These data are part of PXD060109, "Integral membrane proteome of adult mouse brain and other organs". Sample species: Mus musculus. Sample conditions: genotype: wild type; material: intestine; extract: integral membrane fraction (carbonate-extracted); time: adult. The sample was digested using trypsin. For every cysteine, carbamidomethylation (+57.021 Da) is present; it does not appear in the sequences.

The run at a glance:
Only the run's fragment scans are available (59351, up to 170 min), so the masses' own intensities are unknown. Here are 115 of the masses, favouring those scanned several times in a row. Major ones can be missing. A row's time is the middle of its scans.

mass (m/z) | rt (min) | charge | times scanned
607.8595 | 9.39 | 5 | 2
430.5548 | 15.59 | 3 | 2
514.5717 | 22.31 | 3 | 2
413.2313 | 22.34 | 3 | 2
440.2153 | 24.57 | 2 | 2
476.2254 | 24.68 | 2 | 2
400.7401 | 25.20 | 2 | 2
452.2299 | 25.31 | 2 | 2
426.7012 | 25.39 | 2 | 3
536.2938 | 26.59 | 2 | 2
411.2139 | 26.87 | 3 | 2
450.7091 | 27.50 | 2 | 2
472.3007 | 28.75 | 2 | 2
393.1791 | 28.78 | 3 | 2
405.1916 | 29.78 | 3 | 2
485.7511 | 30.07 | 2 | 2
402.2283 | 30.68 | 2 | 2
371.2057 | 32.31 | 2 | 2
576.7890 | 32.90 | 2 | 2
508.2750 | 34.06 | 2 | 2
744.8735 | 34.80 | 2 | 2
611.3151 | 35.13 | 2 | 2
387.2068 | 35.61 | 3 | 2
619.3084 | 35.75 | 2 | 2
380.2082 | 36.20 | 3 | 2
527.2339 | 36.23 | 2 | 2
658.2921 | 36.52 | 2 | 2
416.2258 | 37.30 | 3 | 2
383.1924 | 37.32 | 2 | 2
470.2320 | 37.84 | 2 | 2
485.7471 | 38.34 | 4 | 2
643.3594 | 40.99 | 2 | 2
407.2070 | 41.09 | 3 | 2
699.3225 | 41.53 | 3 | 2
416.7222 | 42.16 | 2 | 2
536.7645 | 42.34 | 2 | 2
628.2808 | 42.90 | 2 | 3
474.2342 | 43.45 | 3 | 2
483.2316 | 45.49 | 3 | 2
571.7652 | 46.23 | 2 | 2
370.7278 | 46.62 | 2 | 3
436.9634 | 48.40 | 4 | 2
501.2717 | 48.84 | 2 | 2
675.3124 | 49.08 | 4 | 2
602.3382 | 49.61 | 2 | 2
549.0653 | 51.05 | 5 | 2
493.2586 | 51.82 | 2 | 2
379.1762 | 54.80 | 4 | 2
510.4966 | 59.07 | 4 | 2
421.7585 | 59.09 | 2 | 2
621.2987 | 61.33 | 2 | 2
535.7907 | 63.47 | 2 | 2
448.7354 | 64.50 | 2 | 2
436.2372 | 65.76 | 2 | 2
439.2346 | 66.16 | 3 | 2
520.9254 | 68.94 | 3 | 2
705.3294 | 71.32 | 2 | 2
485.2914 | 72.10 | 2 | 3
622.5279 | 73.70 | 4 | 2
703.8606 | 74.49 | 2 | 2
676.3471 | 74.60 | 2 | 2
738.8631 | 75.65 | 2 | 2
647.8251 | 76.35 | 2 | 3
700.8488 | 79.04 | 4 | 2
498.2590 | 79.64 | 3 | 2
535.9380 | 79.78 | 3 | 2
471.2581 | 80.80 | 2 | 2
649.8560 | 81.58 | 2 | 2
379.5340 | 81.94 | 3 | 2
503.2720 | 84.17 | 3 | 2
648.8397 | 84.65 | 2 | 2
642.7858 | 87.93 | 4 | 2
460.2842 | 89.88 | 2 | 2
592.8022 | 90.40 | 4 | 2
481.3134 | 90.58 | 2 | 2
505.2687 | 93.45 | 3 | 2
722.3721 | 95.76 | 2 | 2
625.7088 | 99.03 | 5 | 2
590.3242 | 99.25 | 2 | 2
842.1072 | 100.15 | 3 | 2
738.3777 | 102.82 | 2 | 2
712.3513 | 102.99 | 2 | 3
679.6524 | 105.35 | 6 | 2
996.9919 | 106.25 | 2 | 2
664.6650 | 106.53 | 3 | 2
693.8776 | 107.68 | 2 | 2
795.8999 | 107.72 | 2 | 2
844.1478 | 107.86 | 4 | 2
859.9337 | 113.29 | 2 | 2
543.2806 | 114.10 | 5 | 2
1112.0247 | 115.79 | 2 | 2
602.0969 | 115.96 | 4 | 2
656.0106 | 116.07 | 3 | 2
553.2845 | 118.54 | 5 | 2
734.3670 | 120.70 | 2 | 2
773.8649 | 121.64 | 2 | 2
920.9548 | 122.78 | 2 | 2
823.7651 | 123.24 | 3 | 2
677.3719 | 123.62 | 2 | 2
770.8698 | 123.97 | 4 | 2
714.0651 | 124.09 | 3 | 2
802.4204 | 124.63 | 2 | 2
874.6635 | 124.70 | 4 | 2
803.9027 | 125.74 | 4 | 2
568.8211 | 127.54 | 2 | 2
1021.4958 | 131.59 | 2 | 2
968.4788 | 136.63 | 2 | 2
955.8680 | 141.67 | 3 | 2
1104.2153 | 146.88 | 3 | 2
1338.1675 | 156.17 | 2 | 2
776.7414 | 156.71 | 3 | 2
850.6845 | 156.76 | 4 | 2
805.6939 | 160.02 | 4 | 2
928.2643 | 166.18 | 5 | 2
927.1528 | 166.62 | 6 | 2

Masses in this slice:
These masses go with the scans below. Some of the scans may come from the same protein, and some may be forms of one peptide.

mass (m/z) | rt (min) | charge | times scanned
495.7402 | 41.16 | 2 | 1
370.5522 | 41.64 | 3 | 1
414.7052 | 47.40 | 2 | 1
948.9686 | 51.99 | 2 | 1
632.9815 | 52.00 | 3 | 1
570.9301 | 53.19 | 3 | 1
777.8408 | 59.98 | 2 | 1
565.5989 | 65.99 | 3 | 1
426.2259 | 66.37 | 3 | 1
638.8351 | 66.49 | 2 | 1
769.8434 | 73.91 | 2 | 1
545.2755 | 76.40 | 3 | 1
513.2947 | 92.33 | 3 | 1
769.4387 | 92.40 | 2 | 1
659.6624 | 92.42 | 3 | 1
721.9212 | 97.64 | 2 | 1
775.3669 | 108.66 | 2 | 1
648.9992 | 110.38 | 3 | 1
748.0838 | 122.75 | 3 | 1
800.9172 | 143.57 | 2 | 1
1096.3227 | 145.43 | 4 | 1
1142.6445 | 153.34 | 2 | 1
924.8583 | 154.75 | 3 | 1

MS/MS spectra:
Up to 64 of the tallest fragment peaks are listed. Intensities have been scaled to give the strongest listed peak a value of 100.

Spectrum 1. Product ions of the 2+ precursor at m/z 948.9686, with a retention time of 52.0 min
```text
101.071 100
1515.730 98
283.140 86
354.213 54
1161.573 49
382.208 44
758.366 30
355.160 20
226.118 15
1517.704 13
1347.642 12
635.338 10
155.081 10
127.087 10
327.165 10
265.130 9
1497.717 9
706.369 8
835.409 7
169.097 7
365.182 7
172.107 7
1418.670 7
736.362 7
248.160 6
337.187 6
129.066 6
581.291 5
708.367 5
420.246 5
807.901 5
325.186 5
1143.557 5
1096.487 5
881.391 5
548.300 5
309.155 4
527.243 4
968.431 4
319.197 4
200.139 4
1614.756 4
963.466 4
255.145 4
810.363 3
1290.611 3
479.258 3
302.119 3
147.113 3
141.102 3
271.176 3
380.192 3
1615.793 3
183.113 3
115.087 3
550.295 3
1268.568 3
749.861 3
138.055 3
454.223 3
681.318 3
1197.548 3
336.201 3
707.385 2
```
Annotation: y1 147.113; y2 248.160; y3 319.197; y4 420.246; y6 548.300; y7 635.338; y8 706.369; y9 835.409; y10 963.466; y12 1161.573; y12++ 581.291; y13 1290.611; y14 1347.642; y15 1418.670; y16 1515.730; y16++ 758.366; y17++ 807.901; b2 155.081; b3 283.140; b4 382.208; b5 479.258; b6 550.295; b8 736.362; y12-H2O 1143.557; y16-H2O 1497.717; y16-NH3++ 749.861; b3-H2O 265.130; b4-NH3 365.182; a2 127.087; a3 255.145; a4 354.213; a8 708.367; AG internal 129.066; PA-CO internal 141.102; PA internal 169.097; PQ internal 226.118; PTQ-H2O internal 309.155; PQV internal 325.186; PTQ internal 327.165; PAGE internal 355.160; PTQEA internal 527.243; immonium Q 101.071
Best match: GPQVPAGEPTQEASGATATK, firm

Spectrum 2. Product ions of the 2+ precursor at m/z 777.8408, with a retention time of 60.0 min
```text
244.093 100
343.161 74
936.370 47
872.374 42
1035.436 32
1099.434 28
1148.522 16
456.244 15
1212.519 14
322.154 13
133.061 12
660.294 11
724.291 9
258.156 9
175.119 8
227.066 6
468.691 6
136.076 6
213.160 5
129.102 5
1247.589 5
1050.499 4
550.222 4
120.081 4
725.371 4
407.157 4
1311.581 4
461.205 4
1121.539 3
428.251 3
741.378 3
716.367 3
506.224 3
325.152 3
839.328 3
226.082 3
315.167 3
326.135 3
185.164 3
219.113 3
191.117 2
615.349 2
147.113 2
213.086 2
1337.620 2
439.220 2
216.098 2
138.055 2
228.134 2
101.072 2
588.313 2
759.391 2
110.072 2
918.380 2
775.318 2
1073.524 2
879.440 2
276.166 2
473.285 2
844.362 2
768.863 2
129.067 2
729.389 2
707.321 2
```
Annotation: y1 175.119; y2 322.154; y6 724.291; y8 936.370; y8++ 468.691; y9 1099.434; y9++ 550.222; y10 1212.519; y11 1311.581; b2 244.093; b3 343.161; b4 456.244; b6 716.367; y2-CH4SO 258.156; y6-CH4SO 660.294; y7-CH4SO 775.318; y8-CH4SO 872.374; y9-CH4SO 1035.436; y10-CH4SO 1148.522; y11-CH4SO 1247.589; b2-H2O 226.082; b2-NH3 227.066; b3-H2O 325.152; b3-NH3 326.135; b4-NH3 439.220; a2 216.098; a3 315.167; a4 428.251; VI-CO internal 185.164; PD internal 213.086; VI internal 213.160; QV internal 228.134; immonium Q 101.072; immonium Y 136.076
Best match: DQVIYPDSAEDM[+15.9949]R, firm
Probable co-eluting peptide: FASEANGYQDNIAR (2+, m/z 778.36): b2 219.113; y4 473.285; b5 506.224; y5 588.313; y9 1050.499; y10 1121.539

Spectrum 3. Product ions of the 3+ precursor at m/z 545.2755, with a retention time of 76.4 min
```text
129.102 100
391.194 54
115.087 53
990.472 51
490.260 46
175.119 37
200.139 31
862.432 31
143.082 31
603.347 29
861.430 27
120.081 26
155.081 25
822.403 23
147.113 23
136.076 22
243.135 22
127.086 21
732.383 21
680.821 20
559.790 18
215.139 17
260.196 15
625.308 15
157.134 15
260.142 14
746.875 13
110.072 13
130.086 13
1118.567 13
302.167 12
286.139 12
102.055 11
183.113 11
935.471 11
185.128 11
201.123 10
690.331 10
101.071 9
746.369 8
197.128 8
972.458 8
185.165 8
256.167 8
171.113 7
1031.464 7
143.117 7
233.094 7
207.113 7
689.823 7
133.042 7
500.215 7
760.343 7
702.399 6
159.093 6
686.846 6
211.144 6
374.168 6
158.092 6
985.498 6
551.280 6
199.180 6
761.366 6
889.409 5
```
Annotation: y1 175.119; y3 391.194; y4 490.260; y5 603.347; y6 732.383; y7 861.430; y8 990.472; y9 1118.567; y9++ 559.790; y10++ 625.308; y11++ 689.823; y12++ 746.369; b2 143.082; b3 256.167; b9 1031.464; y1-NH3 158.092; y3-NH3 374.168; y8-H2O 972.458; y9-NH3++ 551.280; y11-H2O++ 680.821; a2 115.087; AL-CO internal 157.134; AL internal 185.128; LE-CO internal 215.139; LE internal 243.135; MK internal 260.142; immonium E 102.055; y11++ isotope 690.331; y12++ isotope 746.875
Best match: AALEMKEEELVSER, firm

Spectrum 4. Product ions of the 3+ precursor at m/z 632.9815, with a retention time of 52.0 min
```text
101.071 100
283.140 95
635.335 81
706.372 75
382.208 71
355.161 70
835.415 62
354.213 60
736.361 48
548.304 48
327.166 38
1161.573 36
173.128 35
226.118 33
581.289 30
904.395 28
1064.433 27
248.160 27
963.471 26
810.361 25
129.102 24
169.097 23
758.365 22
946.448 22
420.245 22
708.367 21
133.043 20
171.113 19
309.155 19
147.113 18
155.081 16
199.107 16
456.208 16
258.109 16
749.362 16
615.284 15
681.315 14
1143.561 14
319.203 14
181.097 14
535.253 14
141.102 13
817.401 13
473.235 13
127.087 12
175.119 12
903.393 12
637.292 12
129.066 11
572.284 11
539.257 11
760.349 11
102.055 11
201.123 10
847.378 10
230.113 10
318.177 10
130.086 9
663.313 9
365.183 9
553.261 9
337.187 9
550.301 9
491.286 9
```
The same neutral mass as scan 1, at another charge and at about the same time. Shared peaks include scan 1's y6, y7, y8, y9, y10, y12, y12++ and y16++.
Annotation: y1 147.113; y2 248.160; y4 420.245; y5 491.286; y6 548.304; y7 635.335; y8 706.372; y9 835.415; y10 963.471; y12 1161.573; y12++ 581.289; y16++ 758.365; b2 155.081; b3 283.140; b4 382.208; b6 550.301; b8 736.361; y1-H2O 129.102; y1-NH3 130.086; y9-H2O 817.401; y10-NH3 946.448; y10-H2O++ 473.235; y12-H2O 1143.561; y12-H2O++ 572.284; y16-H2O++ 749.362; b4-NH3 365.183; a2 127.087; a4 354.213; a8 708.367; AG internal 129.066; PA-CO internal 141.102; PA internal 169.097; PT-CO internal 171.113; PT-H2O internal 181.097; PT internal 199.107; PQ internal 226.118; TQ internal 230.113; QE internal 258.109; PTQ-H2O internal 309.155; PTQ internal 327.166; PAGE internal 355.161; EPTQ internal 456.208; PAGEPT internal 553.261; immonium Q 101.071; immonium E 102.055
Best match: GPQVPAGEPTQEASGATATK, firm

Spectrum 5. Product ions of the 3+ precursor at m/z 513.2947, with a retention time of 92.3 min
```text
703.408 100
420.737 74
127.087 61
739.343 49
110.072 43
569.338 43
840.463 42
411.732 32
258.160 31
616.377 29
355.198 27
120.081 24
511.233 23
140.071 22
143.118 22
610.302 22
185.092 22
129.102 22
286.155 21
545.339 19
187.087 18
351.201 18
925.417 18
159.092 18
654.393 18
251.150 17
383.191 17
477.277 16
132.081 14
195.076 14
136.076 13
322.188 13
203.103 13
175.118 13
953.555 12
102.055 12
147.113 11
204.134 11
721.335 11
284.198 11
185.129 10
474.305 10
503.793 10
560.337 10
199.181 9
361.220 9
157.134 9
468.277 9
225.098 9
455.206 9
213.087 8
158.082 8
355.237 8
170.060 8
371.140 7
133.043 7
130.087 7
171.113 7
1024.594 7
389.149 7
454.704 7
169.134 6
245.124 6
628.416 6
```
Annotation: y1 175.118; y3 361.220; y4 474.305; y5 545.339; y6 616.377; y7 703.408; y8 840.463; y8++ 420.737; y9 953.555; y9++ 477.277; y10 1024.594; y11++ 569.338; y13++ 654.393; y2-NH3 245.124; y8-H2O++ 411.732; y9-H2O++ 468.277; y10-H2O++ 503.793; y11-H2O++ 560.337; b2-H2O 213.087; b4-H2O 383.191; a1 102.055; a2 203.103; GL-CO internal 143.118; LA-CO internal 157.134; GL internal 171.113; LA internal 185.129; HS internal 225.098; LH internal 251.150; GLL internal 284.198; ALH internal 322.188; immonium H 110.072
Best match: ETGLLALHSAALVSR, firm
Probable co-eluting peptide: VWEVCFGK (2+, m/z 512.75): y1 147.113; y2 204.134; b2 286.155; y3 351.201; y4 511.233; y5 610.302; y6 739.343; y7 925.417

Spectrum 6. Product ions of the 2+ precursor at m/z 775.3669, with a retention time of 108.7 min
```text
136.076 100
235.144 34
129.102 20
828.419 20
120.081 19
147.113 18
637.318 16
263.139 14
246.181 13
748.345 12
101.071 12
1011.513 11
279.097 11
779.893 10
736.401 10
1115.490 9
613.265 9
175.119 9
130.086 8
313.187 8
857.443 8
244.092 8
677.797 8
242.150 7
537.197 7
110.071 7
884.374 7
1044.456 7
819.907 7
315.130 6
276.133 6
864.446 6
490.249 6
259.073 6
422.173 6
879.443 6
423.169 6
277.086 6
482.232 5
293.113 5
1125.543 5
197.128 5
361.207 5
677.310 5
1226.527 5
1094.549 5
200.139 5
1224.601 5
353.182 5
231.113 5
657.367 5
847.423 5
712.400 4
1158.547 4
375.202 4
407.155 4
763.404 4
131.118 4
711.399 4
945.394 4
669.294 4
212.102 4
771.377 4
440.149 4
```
Annotation: y1 147.113; y2 246.181; y3 361.207; y4 490.249; y5 637.318; y7 864.446; y8 1011.513; y9 1158.547; b2 263.139; y1-H2O 129.102; y1-NH3 130.086; y7-NH3 847.423; y9-CH4SO 1094.549; a2 235.144; EM[+15.9949]-H2O internal 259.073; FQ internal 276.133; EM[+15.9949] internal 277.086; YE internal 293.113; FQV internal 375.202; M[+15.9949]FQ internal 423.169; YEM[+15.9949] internal 440.149; immonium Q 101.071; immonium F 120.081; immonium Y 136.076
Best match: VYEM[+15.9949]FQVFEDVK, firm

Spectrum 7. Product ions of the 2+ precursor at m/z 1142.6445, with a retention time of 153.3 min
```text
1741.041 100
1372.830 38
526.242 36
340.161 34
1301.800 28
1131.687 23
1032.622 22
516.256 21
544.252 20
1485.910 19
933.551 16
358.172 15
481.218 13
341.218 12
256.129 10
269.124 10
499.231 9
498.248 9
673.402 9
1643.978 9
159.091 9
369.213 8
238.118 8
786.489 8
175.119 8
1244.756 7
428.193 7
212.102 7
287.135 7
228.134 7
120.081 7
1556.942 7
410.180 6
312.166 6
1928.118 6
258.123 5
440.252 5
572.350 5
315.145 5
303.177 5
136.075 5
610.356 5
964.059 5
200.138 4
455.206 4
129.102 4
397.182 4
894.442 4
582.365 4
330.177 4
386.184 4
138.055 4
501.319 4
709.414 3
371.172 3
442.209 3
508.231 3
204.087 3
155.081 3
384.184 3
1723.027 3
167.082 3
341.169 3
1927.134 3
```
Annotation: y1 175.119; y4 501.319; y5 572.350; y6 673.402; y7 786.489; y8 933.551; y9 1032.622; y10 1131.687; y11 1244.756; y12 1301.800; y13 1372.830; y14 1485.910; y15 1556.942; y16 1643.978; y17 1741.041; y18 1927.134; y18++ 964.059; b4 287.135; b5 358.172; b6 544.252; y17-H2O 1723.027; b4-H2O 269.124; b5-H2O 340.161; b6-H2O 526.242; b10-H2O 894.442; a5 330.177; a6 516.256; PSA-H2O internal 238.118; PSA internal 256.129; AW internal 258.123; AGLV internal 341.218; PSAI internal 369.213; WPS internal 371.172; PSAIA internal 440.252; AWPS internal 442.209; immonium F 120.081; immonium W 159.091
Best match: GAGTAWPSAIAGLVVFLTANVLR, firm

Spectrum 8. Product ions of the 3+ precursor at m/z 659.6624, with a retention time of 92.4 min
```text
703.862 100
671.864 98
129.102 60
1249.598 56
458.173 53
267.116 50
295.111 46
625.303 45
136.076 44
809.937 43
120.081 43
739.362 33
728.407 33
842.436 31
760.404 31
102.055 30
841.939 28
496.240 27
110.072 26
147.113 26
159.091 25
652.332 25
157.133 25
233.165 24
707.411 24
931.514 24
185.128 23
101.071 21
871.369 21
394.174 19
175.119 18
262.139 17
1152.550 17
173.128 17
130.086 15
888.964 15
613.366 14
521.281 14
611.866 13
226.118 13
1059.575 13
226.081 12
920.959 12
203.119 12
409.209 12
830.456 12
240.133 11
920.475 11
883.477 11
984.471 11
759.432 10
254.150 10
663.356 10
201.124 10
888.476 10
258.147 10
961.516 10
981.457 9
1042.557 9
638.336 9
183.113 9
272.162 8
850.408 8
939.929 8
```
Annotation: y1 175.119; y12++ 703.862; y13++ 760.404; y14++ 841.939; b2 295.111; b3 458.173; y12-CH4SO++ 671.864; y13-CH4SO++ 728.407; y14-CH4SO++ 809.937; b3-CH4SO 394.174; b7-CH4SO 888.476; a2 267.116; immonium Q 101.071; immonium F 120.081; immonium Y 136.076; y14++ isotope 842.436
Best match: M[+15.9949]FYIPQRPYM[+15.9949]SVGSLR, good

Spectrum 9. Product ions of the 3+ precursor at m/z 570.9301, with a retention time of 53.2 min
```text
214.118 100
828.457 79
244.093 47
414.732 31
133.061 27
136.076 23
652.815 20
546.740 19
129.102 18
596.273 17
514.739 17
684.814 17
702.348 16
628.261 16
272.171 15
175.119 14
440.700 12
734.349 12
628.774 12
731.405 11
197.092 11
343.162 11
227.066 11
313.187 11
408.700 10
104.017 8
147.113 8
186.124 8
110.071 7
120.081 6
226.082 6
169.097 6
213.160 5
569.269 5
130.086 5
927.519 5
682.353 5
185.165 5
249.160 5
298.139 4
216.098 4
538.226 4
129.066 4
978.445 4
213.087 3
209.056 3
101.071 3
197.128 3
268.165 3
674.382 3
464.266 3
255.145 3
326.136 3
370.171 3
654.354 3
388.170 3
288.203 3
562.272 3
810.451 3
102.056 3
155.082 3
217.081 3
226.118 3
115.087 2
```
Compared with scan 2, this peptide measures about 156.10 Da heavier. Shared peaks include that scan's b2, b3 and y1. Shifted by that mass, divided by the ion's charge: that scan's y8++ to 546.740 (y9++ here).
Annotation: y1 175.119; y7++ 440.700; y9++ 546.740; y11++ 684.814; y12++ 734.349; b2 244.093; b3 343.162; y7-CH4SO++ 408.700; y9-CH4SO++ 514.739; y9-NH3++ 538.226; y11-CH4SO++ 652.815; y12-CH4SO++ 702.348; b2-H2O 226.082; b2-NH3 227.066; b3-NH3 326.136; a2 216.098; immonium Q 101.071; immonium E 102.056; immonium Y 136.076
Best match: DQVIYPDSAEDM[+15.9949]RR, good
Probable co-eluting peptide: VNVPGSQAQLK (2+, m/z 570.82): y1 147.113; b2 214.118; b3 313.187; y6 674.382; b7 682.353; y7 731.405; y8 828.457

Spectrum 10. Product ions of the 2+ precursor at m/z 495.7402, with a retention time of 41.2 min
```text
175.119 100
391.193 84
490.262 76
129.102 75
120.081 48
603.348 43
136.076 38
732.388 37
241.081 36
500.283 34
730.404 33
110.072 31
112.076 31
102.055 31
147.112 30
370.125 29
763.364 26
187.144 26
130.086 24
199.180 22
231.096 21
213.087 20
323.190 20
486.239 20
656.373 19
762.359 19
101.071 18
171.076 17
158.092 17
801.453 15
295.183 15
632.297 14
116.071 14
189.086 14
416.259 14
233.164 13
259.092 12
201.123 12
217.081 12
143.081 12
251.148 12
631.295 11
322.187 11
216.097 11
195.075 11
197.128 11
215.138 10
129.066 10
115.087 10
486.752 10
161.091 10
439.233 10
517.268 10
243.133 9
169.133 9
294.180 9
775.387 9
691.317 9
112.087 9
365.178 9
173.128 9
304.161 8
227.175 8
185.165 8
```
Relative to scan 3, the neutral mass is about 643.34 Da lighter. The peaks in common include that scan's y1, y3, y4, y5 and y6.
Annotation: y1 175.119; y2 304.161; y3 391.193; y4 490.262; y5 603.348; y6 732.388; b2 259.092; y1-NH3 158.092; b2-H2O 241.081; b3-H2O 370.125; a1 102.055; a2 231.096; immonium R-NH3 112.087
Best match: EEELVSER, firm

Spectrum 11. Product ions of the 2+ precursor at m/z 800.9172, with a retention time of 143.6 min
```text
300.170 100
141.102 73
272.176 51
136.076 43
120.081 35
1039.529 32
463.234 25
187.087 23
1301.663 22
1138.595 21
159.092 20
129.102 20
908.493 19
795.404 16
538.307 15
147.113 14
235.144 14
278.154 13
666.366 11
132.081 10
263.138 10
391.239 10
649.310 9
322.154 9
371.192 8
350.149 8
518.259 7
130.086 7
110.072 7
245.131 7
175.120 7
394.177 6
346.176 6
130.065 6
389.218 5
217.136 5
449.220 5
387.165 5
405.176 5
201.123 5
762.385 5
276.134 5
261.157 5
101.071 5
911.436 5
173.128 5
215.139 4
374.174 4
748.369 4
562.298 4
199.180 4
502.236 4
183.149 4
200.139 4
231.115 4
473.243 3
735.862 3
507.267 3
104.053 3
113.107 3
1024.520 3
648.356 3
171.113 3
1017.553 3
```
Annotation: y1 147.113; y2 278.154; y3 391.239; y4 538.307; y5 666.366; y6 795.404; y7 908.493; y8 1039.529; y9 1138.595; y10 1301.663; b2 300.170; b3 463.234; b4 562.298; y1-H2O 129.102; y1-NH3 130.086; y11-NH3++ 735.862; a2 272.176; ML-CO internal 217.136; VM internal 231.115; YV-CO internal 235.144; ML internal 245.131; YV internal 263.138; QF internal 276.134; WY-CO internal 322.154; WY internal 350.149; LEQ internal 371.192; MLE internal 374.174; EQF-H2O internal 387.165; QFL internal 389.218; YVM internal 394.177; EQF internal 405.176; WYV internal 449.220; VMLE internal 473.243; MLEQ internal 502.236; YVML internal 507.267; LEQF internal 518.259; immonium Q 101.071; immonium M 104.053; immonium F 120.081; immonium Y 136.076; immonium W 159.092
Best match: LWYVMLEQFLMK, firm

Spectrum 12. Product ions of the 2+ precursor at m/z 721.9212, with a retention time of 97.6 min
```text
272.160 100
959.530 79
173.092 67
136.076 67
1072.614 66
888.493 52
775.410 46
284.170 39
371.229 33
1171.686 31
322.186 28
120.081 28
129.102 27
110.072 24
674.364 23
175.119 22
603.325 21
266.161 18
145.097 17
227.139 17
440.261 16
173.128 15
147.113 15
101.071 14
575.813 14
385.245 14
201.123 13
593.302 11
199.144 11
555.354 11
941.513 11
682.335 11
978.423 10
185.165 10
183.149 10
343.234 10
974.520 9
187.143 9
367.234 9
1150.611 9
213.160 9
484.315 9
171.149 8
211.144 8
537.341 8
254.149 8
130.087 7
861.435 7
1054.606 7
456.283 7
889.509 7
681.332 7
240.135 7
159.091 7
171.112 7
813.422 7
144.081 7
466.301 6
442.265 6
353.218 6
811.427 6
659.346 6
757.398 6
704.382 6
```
Annotation: y1 147.113; y2 284.170; y4 440.261; y5 603.325; y6 674.364; y7 775.410; y8 888.493; y9 959.530; y10 1072.614; y11 1171.686; b2 173.092; b3 272.160; b4 371.229; b5 484.315; b6 555.354; y1-H2O 129.102; y1-NH3 130.087; y2-H2O 266.161; y7-H2O 757.398; y9-H2O 941.513; y10-H2O 1054.606; b3-H2O 254.149; b4-H2O 353.218; b5-H2O 466.301; b6-H2O 537.341; a2 145.097; a4 343.234; AV internal 171.112; VV-CO internal 171.149; VL-CO internal 185.165; VV internal 199.144; VL internal 213.160; immonium H 110.072; immonium Y 136.076
Best match: TAVVLALTAYGVHK, firm

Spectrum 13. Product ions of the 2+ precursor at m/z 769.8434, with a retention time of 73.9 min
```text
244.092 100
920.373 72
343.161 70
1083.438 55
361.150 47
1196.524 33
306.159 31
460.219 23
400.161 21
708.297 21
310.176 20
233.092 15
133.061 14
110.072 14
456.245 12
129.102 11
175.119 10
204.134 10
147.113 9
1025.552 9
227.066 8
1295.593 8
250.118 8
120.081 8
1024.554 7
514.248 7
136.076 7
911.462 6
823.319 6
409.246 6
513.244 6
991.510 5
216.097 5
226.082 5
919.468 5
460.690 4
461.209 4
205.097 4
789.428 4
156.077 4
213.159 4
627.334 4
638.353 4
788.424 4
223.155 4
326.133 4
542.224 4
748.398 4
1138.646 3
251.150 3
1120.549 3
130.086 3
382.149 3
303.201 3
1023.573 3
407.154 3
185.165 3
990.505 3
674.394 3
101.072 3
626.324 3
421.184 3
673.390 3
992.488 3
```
Against scan 2, the neutral mass is about 15.99 Da lighter. Shared peaks include scan 2's b2, b3, b4 and y1. Moved by the same mass, divided by the ion's charge: that scan's y2 to 306.159, y6 to 708.297, y8 to 920.373, y8++ to 460.690, y9 to 1083.438.
Annotation: y1 175.119; y2 306.159; y3 421.184; y6 708.297; y7 823.319; y8 920.373; y8++ 460.690; y9 1083.438; y9++ 542.224; y10 1196.524; y11 1295.593; b2 244.092; b3 343.161; b4 456.245; b2-H2O 226.082; b2-NH3 227.066; b3-NH3 326.133; a2 216.097; VI-CO internal 185.165; VI internal 213.159; immonium Q 101.072; immonium Y 136.076
Best match: DQVIYPDSAEDMR, firm

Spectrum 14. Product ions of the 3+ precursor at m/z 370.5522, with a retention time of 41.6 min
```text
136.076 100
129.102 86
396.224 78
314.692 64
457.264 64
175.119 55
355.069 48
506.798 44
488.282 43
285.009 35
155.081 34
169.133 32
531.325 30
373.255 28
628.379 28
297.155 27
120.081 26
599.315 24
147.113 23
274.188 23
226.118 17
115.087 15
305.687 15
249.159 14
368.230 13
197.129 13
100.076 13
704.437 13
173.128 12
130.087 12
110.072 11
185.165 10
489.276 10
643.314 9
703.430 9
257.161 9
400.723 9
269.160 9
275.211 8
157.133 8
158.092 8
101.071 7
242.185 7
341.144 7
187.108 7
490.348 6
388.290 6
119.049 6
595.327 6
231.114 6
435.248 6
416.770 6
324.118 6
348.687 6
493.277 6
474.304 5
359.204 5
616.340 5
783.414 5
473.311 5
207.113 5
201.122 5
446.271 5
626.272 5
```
Annotation: y1 175.119; y3 359.204; y7++ 400.723; y8++ 457.264; y9++ 506.798; b2 197.129; y1-NH3 158.092; y5-NH3 595.327; y7-NH3 783.414; a2 169.133
Best match: PVLSTPRPSR, good

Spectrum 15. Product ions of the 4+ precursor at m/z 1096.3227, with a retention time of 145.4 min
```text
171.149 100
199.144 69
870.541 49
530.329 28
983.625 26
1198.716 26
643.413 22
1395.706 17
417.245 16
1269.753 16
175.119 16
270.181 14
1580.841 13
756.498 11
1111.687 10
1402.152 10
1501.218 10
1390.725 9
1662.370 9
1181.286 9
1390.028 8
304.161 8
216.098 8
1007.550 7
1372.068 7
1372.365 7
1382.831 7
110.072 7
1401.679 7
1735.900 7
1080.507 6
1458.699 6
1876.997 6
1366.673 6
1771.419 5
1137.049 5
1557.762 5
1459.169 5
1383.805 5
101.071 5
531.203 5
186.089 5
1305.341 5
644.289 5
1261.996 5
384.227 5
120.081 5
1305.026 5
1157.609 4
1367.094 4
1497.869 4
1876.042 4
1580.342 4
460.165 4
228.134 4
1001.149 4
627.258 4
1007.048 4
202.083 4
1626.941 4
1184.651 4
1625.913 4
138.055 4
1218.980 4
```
Annotation: y1 175.119; y2 304.161; y3 417.245; y4 530.329; y5 643.413; y6 756.498; y7 870.541; y8 983.625; y9 1111.687; y10 1198.716; y11 1269.753; y12 1382.831; y13 1497.869; y14 1625.913; y17++ 1007.048; y28++ 1580.342; b2 199.144; b3 270.181; b4 384.227; a2 171.149; AN internal 186.089; NS internal 202.083; SQ internal 216.098; IN internal 228.134; NSEE internal 460.165; immonium Q 101.071; immonium H 110.072; immonium F 120.081; y17++ isotope 1007.550; y28++ isotope 1580.841
Best match: VVANSEEIAFYGGHEVELALLQHSYQDLASQINLILLER, firm

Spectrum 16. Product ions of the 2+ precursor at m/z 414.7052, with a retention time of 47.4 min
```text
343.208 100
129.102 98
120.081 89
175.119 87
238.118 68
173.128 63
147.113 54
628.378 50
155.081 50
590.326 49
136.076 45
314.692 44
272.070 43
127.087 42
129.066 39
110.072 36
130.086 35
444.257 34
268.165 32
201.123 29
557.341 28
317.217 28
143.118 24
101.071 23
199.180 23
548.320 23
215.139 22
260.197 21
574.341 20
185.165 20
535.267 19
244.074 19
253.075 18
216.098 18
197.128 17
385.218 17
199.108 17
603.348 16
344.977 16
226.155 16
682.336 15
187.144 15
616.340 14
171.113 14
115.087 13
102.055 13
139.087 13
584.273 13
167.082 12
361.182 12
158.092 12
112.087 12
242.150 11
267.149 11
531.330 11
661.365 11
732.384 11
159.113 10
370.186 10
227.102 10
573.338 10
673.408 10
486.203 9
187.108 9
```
Annotation: y1 175.119; y3 343.208; y4 444.257; y5 557.341; b2 272.070; b4 486.203; y1-NH3 158.092; a2 244.074; immonium Q 101.071; immonium R-NH3 112.087
Best match: [-17.0265]-QCLTPAR, firm

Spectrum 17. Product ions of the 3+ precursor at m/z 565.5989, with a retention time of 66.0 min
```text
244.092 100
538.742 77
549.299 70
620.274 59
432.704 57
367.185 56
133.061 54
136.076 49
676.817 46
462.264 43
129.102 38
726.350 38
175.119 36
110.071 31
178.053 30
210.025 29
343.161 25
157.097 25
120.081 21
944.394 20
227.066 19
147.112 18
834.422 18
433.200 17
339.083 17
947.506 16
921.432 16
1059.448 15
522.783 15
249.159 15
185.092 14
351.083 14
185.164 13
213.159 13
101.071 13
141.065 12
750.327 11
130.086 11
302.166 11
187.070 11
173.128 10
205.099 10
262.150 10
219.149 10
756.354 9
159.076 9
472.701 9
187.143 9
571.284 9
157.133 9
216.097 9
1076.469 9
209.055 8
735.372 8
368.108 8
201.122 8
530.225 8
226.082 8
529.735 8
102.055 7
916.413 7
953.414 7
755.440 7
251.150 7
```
Against scan 9, this peptide measures about 15.99 Da lighter. Recurring here: that scan's b2, b3 and y1. Moved by the same mass, divided by the ion's charge: scan 9's y7++ to 432.704, y9++ to 538.742, y11++ to 676.817, y12++ to 726.350.
Annotation: y1 175.119; y3 462.264; y7++ 432.704; y9 1076.469; y9++ 538.742; y10++ 620.274; y11++ 676.817; y12++ 726.350; b2 244.092; b3 343.161; y9-NH3 1059.448; y9-H2O++ 529.735; y9-NH3++ 530.225; b2-H2O 226.082; b2-NH3 227.066; a2 216.097; SA-H2O internal 141.065; SA internal 159.076; VI-CO internal 185.164; VI internal 213.159; immonium Q 101.071; immonium E 102.055; immonium Y 136.076
Best match: DQVIYPDSAEDMRR, firm

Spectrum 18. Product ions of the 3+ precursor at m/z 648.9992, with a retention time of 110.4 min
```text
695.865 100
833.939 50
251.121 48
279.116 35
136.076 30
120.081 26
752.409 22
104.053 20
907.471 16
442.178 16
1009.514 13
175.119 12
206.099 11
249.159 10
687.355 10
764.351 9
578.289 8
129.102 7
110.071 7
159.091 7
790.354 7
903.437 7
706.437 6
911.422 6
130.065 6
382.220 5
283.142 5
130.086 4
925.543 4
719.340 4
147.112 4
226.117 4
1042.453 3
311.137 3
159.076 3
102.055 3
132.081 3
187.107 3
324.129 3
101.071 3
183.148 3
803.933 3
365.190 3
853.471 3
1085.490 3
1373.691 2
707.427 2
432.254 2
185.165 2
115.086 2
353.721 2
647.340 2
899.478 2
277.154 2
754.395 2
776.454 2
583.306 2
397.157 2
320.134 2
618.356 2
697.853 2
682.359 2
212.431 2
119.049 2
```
Annotation: y1 175.119; y4 432.254; y6 618.356; y9 1009.514; y10++ 583.306; y11++ 647.340; y12++ 695.865; y13++ 752.409; y14++ 833.939; y15++ 907.471; b2 279.116; b3 442.178; y12-NH3 1373.691; y12-NH3++ 687.355; a2 251.121; SV internal 187.107; PQ internal 226.117; YI-CO internal 249.159; YI internal 277.154; FY-CO internal 283.142; FY internal 311.137; PQR internal 382.220; immonium Q 101.071; immonium M 104.053; immonium F 120.081; immonium Y 136.076
Best match: MFYIPQRPYMSVGSLR, firm

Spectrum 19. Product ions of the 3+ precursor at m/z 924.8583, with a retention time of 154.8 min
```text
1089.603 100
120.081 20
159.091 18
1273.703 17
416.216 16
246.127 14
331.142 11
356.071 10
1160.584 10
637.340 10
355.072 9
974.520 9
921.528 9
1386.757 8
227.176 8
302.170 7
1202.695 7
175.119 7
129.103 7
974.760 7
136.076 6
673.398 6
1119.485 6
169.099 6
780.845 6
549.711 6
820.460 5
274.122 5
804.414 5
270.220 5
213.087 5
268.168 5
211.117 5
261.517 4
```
Annotation: y1 175.119; y6 673.398; y7 820.460; y8 921.528; y10 1089.603; y11 1202.695; y12 1273.703; b8 974.520; b9 1160.584; b11 1386.757; PA internal 169.099; LL internal 227.176; immonium F 120.081; immonium W 159.091
Best match: AFSWQLLQWLLIALPATFINSAIR, good

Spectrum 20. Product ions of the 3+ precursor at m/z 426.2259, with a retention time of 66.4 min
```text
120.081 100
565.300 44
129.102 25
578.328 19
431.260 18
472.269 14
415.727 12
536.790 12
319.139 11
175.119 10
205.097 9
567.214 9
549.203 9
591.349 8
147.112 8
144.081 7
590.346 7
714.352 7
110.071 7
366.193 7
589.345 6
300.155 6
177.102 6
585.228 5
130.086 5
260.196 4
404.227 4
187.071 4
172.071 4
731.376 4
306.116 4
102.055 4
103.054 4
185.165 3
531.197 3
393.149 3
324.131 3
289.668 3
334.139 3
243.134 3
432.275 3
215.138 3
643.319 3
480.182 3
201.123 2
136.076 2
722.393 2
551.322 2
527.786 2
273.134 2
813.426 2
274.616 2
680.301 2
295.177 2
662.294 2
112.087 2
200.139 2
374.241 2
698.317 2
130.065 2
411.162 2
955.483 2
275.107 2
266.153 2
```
Annotation: y1 175.119; y4++ 266.153; y6 731.376; y6++ 366.193; y7++ 415.727; y8++ 472.269; y9++ 536.790; y10++ 565.300; b2 205.097; b3 334.139; y5-NH3 643.319; y6-NH3 714.352; y7-NH3 813.426; y9-H2O++ 527.786; a2 177.102; EL-CO internal 215.138; EL internal 243.134; GEL internal 300.155; immonium E 102.055; immonium R-NH3 112.087; immonium F 120.081
Best match: FGELVAEEARR, firm
Probable co-eluting peptide: EGHSSSLFGNIK (3+, m/z 425.88): y1 147.112; b2 187.071; y2 260.196; b3 324.131; y3 374.241; b4 411.162; y4 431.260; y5 578.328; b6 585.228

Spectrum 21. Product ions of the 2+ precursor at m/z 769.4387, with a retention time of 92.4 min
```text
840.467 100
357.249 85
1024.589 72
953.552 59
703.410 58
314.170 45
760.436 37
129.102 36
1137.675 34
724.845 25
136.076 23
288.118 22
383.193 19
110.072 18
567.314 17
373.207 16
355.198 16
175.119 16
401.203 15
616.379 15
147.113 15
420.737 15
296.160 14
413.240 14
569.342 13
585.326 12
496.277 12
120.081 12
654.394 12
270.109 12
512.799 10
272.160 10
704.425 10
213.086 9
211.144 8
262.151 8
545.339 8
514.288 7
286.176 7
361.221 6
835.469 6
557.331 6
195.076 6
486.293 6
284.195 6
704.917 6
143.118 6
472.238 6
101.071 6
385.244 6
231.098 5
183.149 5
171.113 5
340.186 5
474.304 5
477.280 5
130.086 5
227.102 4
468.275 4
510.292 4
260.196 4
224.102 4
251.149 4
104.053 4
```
The same neutral mass as scan 5, in a different charge state and at about the same time. The peaks in common include that scan's y7, y8, y8++, y9, y9++, y10, y11++ and y13++.
Annotation: y1 175.119; y2 262.151; y3 361.221; y4 474.304; y5 545.339; y6 616.379; y7 703.410; y8 840.467; y8++ 420.737; y9 953.552; y9++ 477.280; y10 1024.589; y10++ 512.799; y11 1137.675; y11++ 569.342; y13++ 654.394; y14++ 704.917; b2 231.098; b3 288.118; b4 401.203; b5 514.288; b6 585.326; b8 835.469; y9-H2O++ 468.275; b2-H2O 213.086; b3-H2O 270.109; b4-H2O 383.193; b5-H2O 496.277; b6-H2O 567.314; a4 373.207; a5 486.293; a6 557.331; prec-H2O++ 760.436; GL-CO internal 143.118; GL internal 171.113; LH internal 251.149; TGL internal 272.160; GLL internal 284.195; TGLL internal 385.244; immonium H 110.072
Best match: ETGLLALHSAALVSR, firm

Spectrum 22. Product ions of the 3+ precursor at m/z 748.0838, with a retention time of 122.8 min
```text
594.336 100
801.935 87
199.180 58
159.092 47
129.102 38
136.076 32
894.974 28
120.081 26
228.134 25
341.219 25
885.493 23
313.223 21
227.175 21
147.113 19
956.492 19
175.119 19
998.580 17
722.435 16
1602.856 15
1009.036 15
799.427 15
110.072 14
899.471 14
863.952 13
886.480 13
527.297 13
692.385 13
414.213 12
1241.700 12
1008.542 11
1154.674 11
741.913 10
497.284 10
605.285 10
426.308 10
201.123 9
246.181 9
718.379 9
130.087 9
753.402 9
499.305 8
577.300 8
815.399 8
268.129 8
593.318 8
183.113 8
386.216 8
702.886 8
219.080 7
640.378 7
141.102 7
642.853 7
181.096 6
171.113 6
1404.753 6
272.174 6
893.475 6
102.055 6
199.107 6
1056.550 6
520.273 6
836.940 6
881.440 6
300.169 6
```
Annotation: y1 175.119; y4 497.284; y5 594.336; y6 722.435; y7 885.493; y8 998.580; y10 1154.674; y11 1241.700; y12 1404.753; y12++ 702.886; y13++ 753.402; y14 1602.856; y14++ 801.935; y15++ 894.974; y18++ 1008.542; b2 227.175; b4 341.219; b6 640.378; a2 199.180; a4 313.223; LG internal 171.113; PT-H2O internal 181.096; PT internal 199.107; LGG internal 228.134; LW-CO internal 272.174; LW internal 300.169; GGLW internal 414.213; immonium Y 136.076; immonium W 159.092; y18++ isotope 1009.036
Best match: ILGGLWPTYSGVLYKPPPQR, firm

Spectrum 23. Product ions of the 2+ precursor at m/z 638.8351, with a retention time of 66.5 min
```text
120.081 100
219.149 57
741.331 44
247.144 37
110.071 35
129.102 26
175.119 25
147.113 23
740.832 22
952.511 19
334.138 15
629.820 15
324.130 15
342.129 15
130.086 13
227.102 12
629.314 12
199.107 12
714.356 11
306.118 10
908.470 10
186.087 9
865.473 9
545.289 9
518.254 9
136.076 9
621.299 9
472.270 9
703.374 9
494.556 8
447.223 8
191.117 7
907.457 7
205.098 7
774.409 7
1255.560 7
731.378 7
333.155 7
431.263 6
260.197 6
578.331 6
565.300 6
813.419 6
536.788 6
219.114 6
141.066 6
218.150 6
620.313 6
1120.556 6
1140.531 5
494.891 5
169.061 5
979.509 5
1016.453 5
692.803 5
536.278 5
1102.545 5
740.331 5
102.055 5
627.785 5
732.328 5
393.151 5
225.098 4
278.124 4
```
Same neutral mass as scan 20, at another charge and at about the same time. Recurring here: scan 20's b2, b3, y1, y6, y8++, y9++ and y10++.
Annotation: y1 175.119; y6 731.378; y8++ 472.270; y9++ 536.788; y10++ 565.300; b2 205.098; b3 334.138; b4 447.223; b10 1102.545; y6-NH3 714.356; y7-NH3 813.419; prec-H2O++ 629.820; immonium E 102.055; immonium F 120.081
Best match: FGELVAEEARR, firm
Probable co-eluting peptide: EGHSSSLFGNIK (2+, m/z 638.32): y1 147.113; y2 260.197; b3 324.130; y4 431.263; y5 578.331; y8 865.473; y9 952.511

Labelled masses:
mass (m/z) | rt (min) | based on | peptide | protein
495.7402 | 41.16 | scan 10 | EEELVSER | Abcd1
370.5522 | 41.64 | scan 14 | PVLSTPRPSR | Abcd1
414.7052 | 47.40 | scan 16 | [-17.0265]-QCLTPAR | Abcd1
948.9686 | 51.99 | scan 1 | GPQVPAGEPTQEASGATATK | Abcd1
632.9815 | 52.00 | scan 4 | GPQVPAGEPTQEASGATATK | Abcd1
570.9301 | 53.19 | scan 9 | DQVIYPDSAEDM[+15.9949]RR | Abcd1
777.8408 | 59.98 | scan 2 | DQVIYPDSAEDM[+15.9949]R | Abcd1
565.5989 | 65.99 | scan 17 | DQVIYPDSAEDMRR | Abcd1
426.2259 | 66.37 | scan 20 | FGELVAEEARR | Abcd1
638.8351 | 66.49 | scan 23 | FGELVAEEARR | Abcd1
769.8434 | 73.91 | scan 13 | DQVIYPDSAEDMR | Abcd1
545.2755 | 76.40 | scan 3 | AALEMKEEELVSER | Abcd1
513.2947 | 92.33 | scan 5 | ETGLLALHSAALVSR | Abcd1
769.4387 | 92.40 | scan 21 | ETGLLALHSAALVSR | Abcd1
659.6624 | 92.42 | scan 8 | M[+15.9949]FYIPQRPYM[+15.9949]SVGSLR | Abcd1
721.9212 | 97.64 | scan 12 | TAVVLALTAYGVHK | Abcd1
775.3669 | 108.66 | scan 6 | VYEM[+15.9949]FQVFEDVK | Abcd1
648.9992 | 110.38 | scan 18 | MFYIPQRPYMSVGSLR | Abcd1
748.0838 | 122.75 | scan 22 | ILGGLWPTYSGVLYKPPPQR | Abcd1
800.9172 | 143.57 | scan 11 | LWYVMLEQFLMK | Abcd1
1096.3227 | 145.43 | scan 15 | VVANSEEIAFYGGHEVELALLQHSYQDLASQINLILLER | Abcd1
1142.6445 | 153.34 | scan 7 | GAGTAWPSAIAGLVVFLTANVLR | Abcd1
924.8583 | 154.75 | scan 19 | AFSWQLLQWLLIALPATFINSAIR | Abcd1

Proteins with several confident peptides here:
- Scans 1, 2, 3, 4, 5, 6, 7, 8, 9, 10, 11, 12, 13, 14, 15, 16, 17, 18, 19, 20, 21, 22 and 23: 17 peptides of ATP-binding cassette sub-family D member 1 (Abcd1, P48410). These scans cover residues 2-11, 18-31, 38-64, 90-104, 129-152, 237-259, 265-275, 286-336, 368-381, 419-430 and 519-568 of its 736 residues.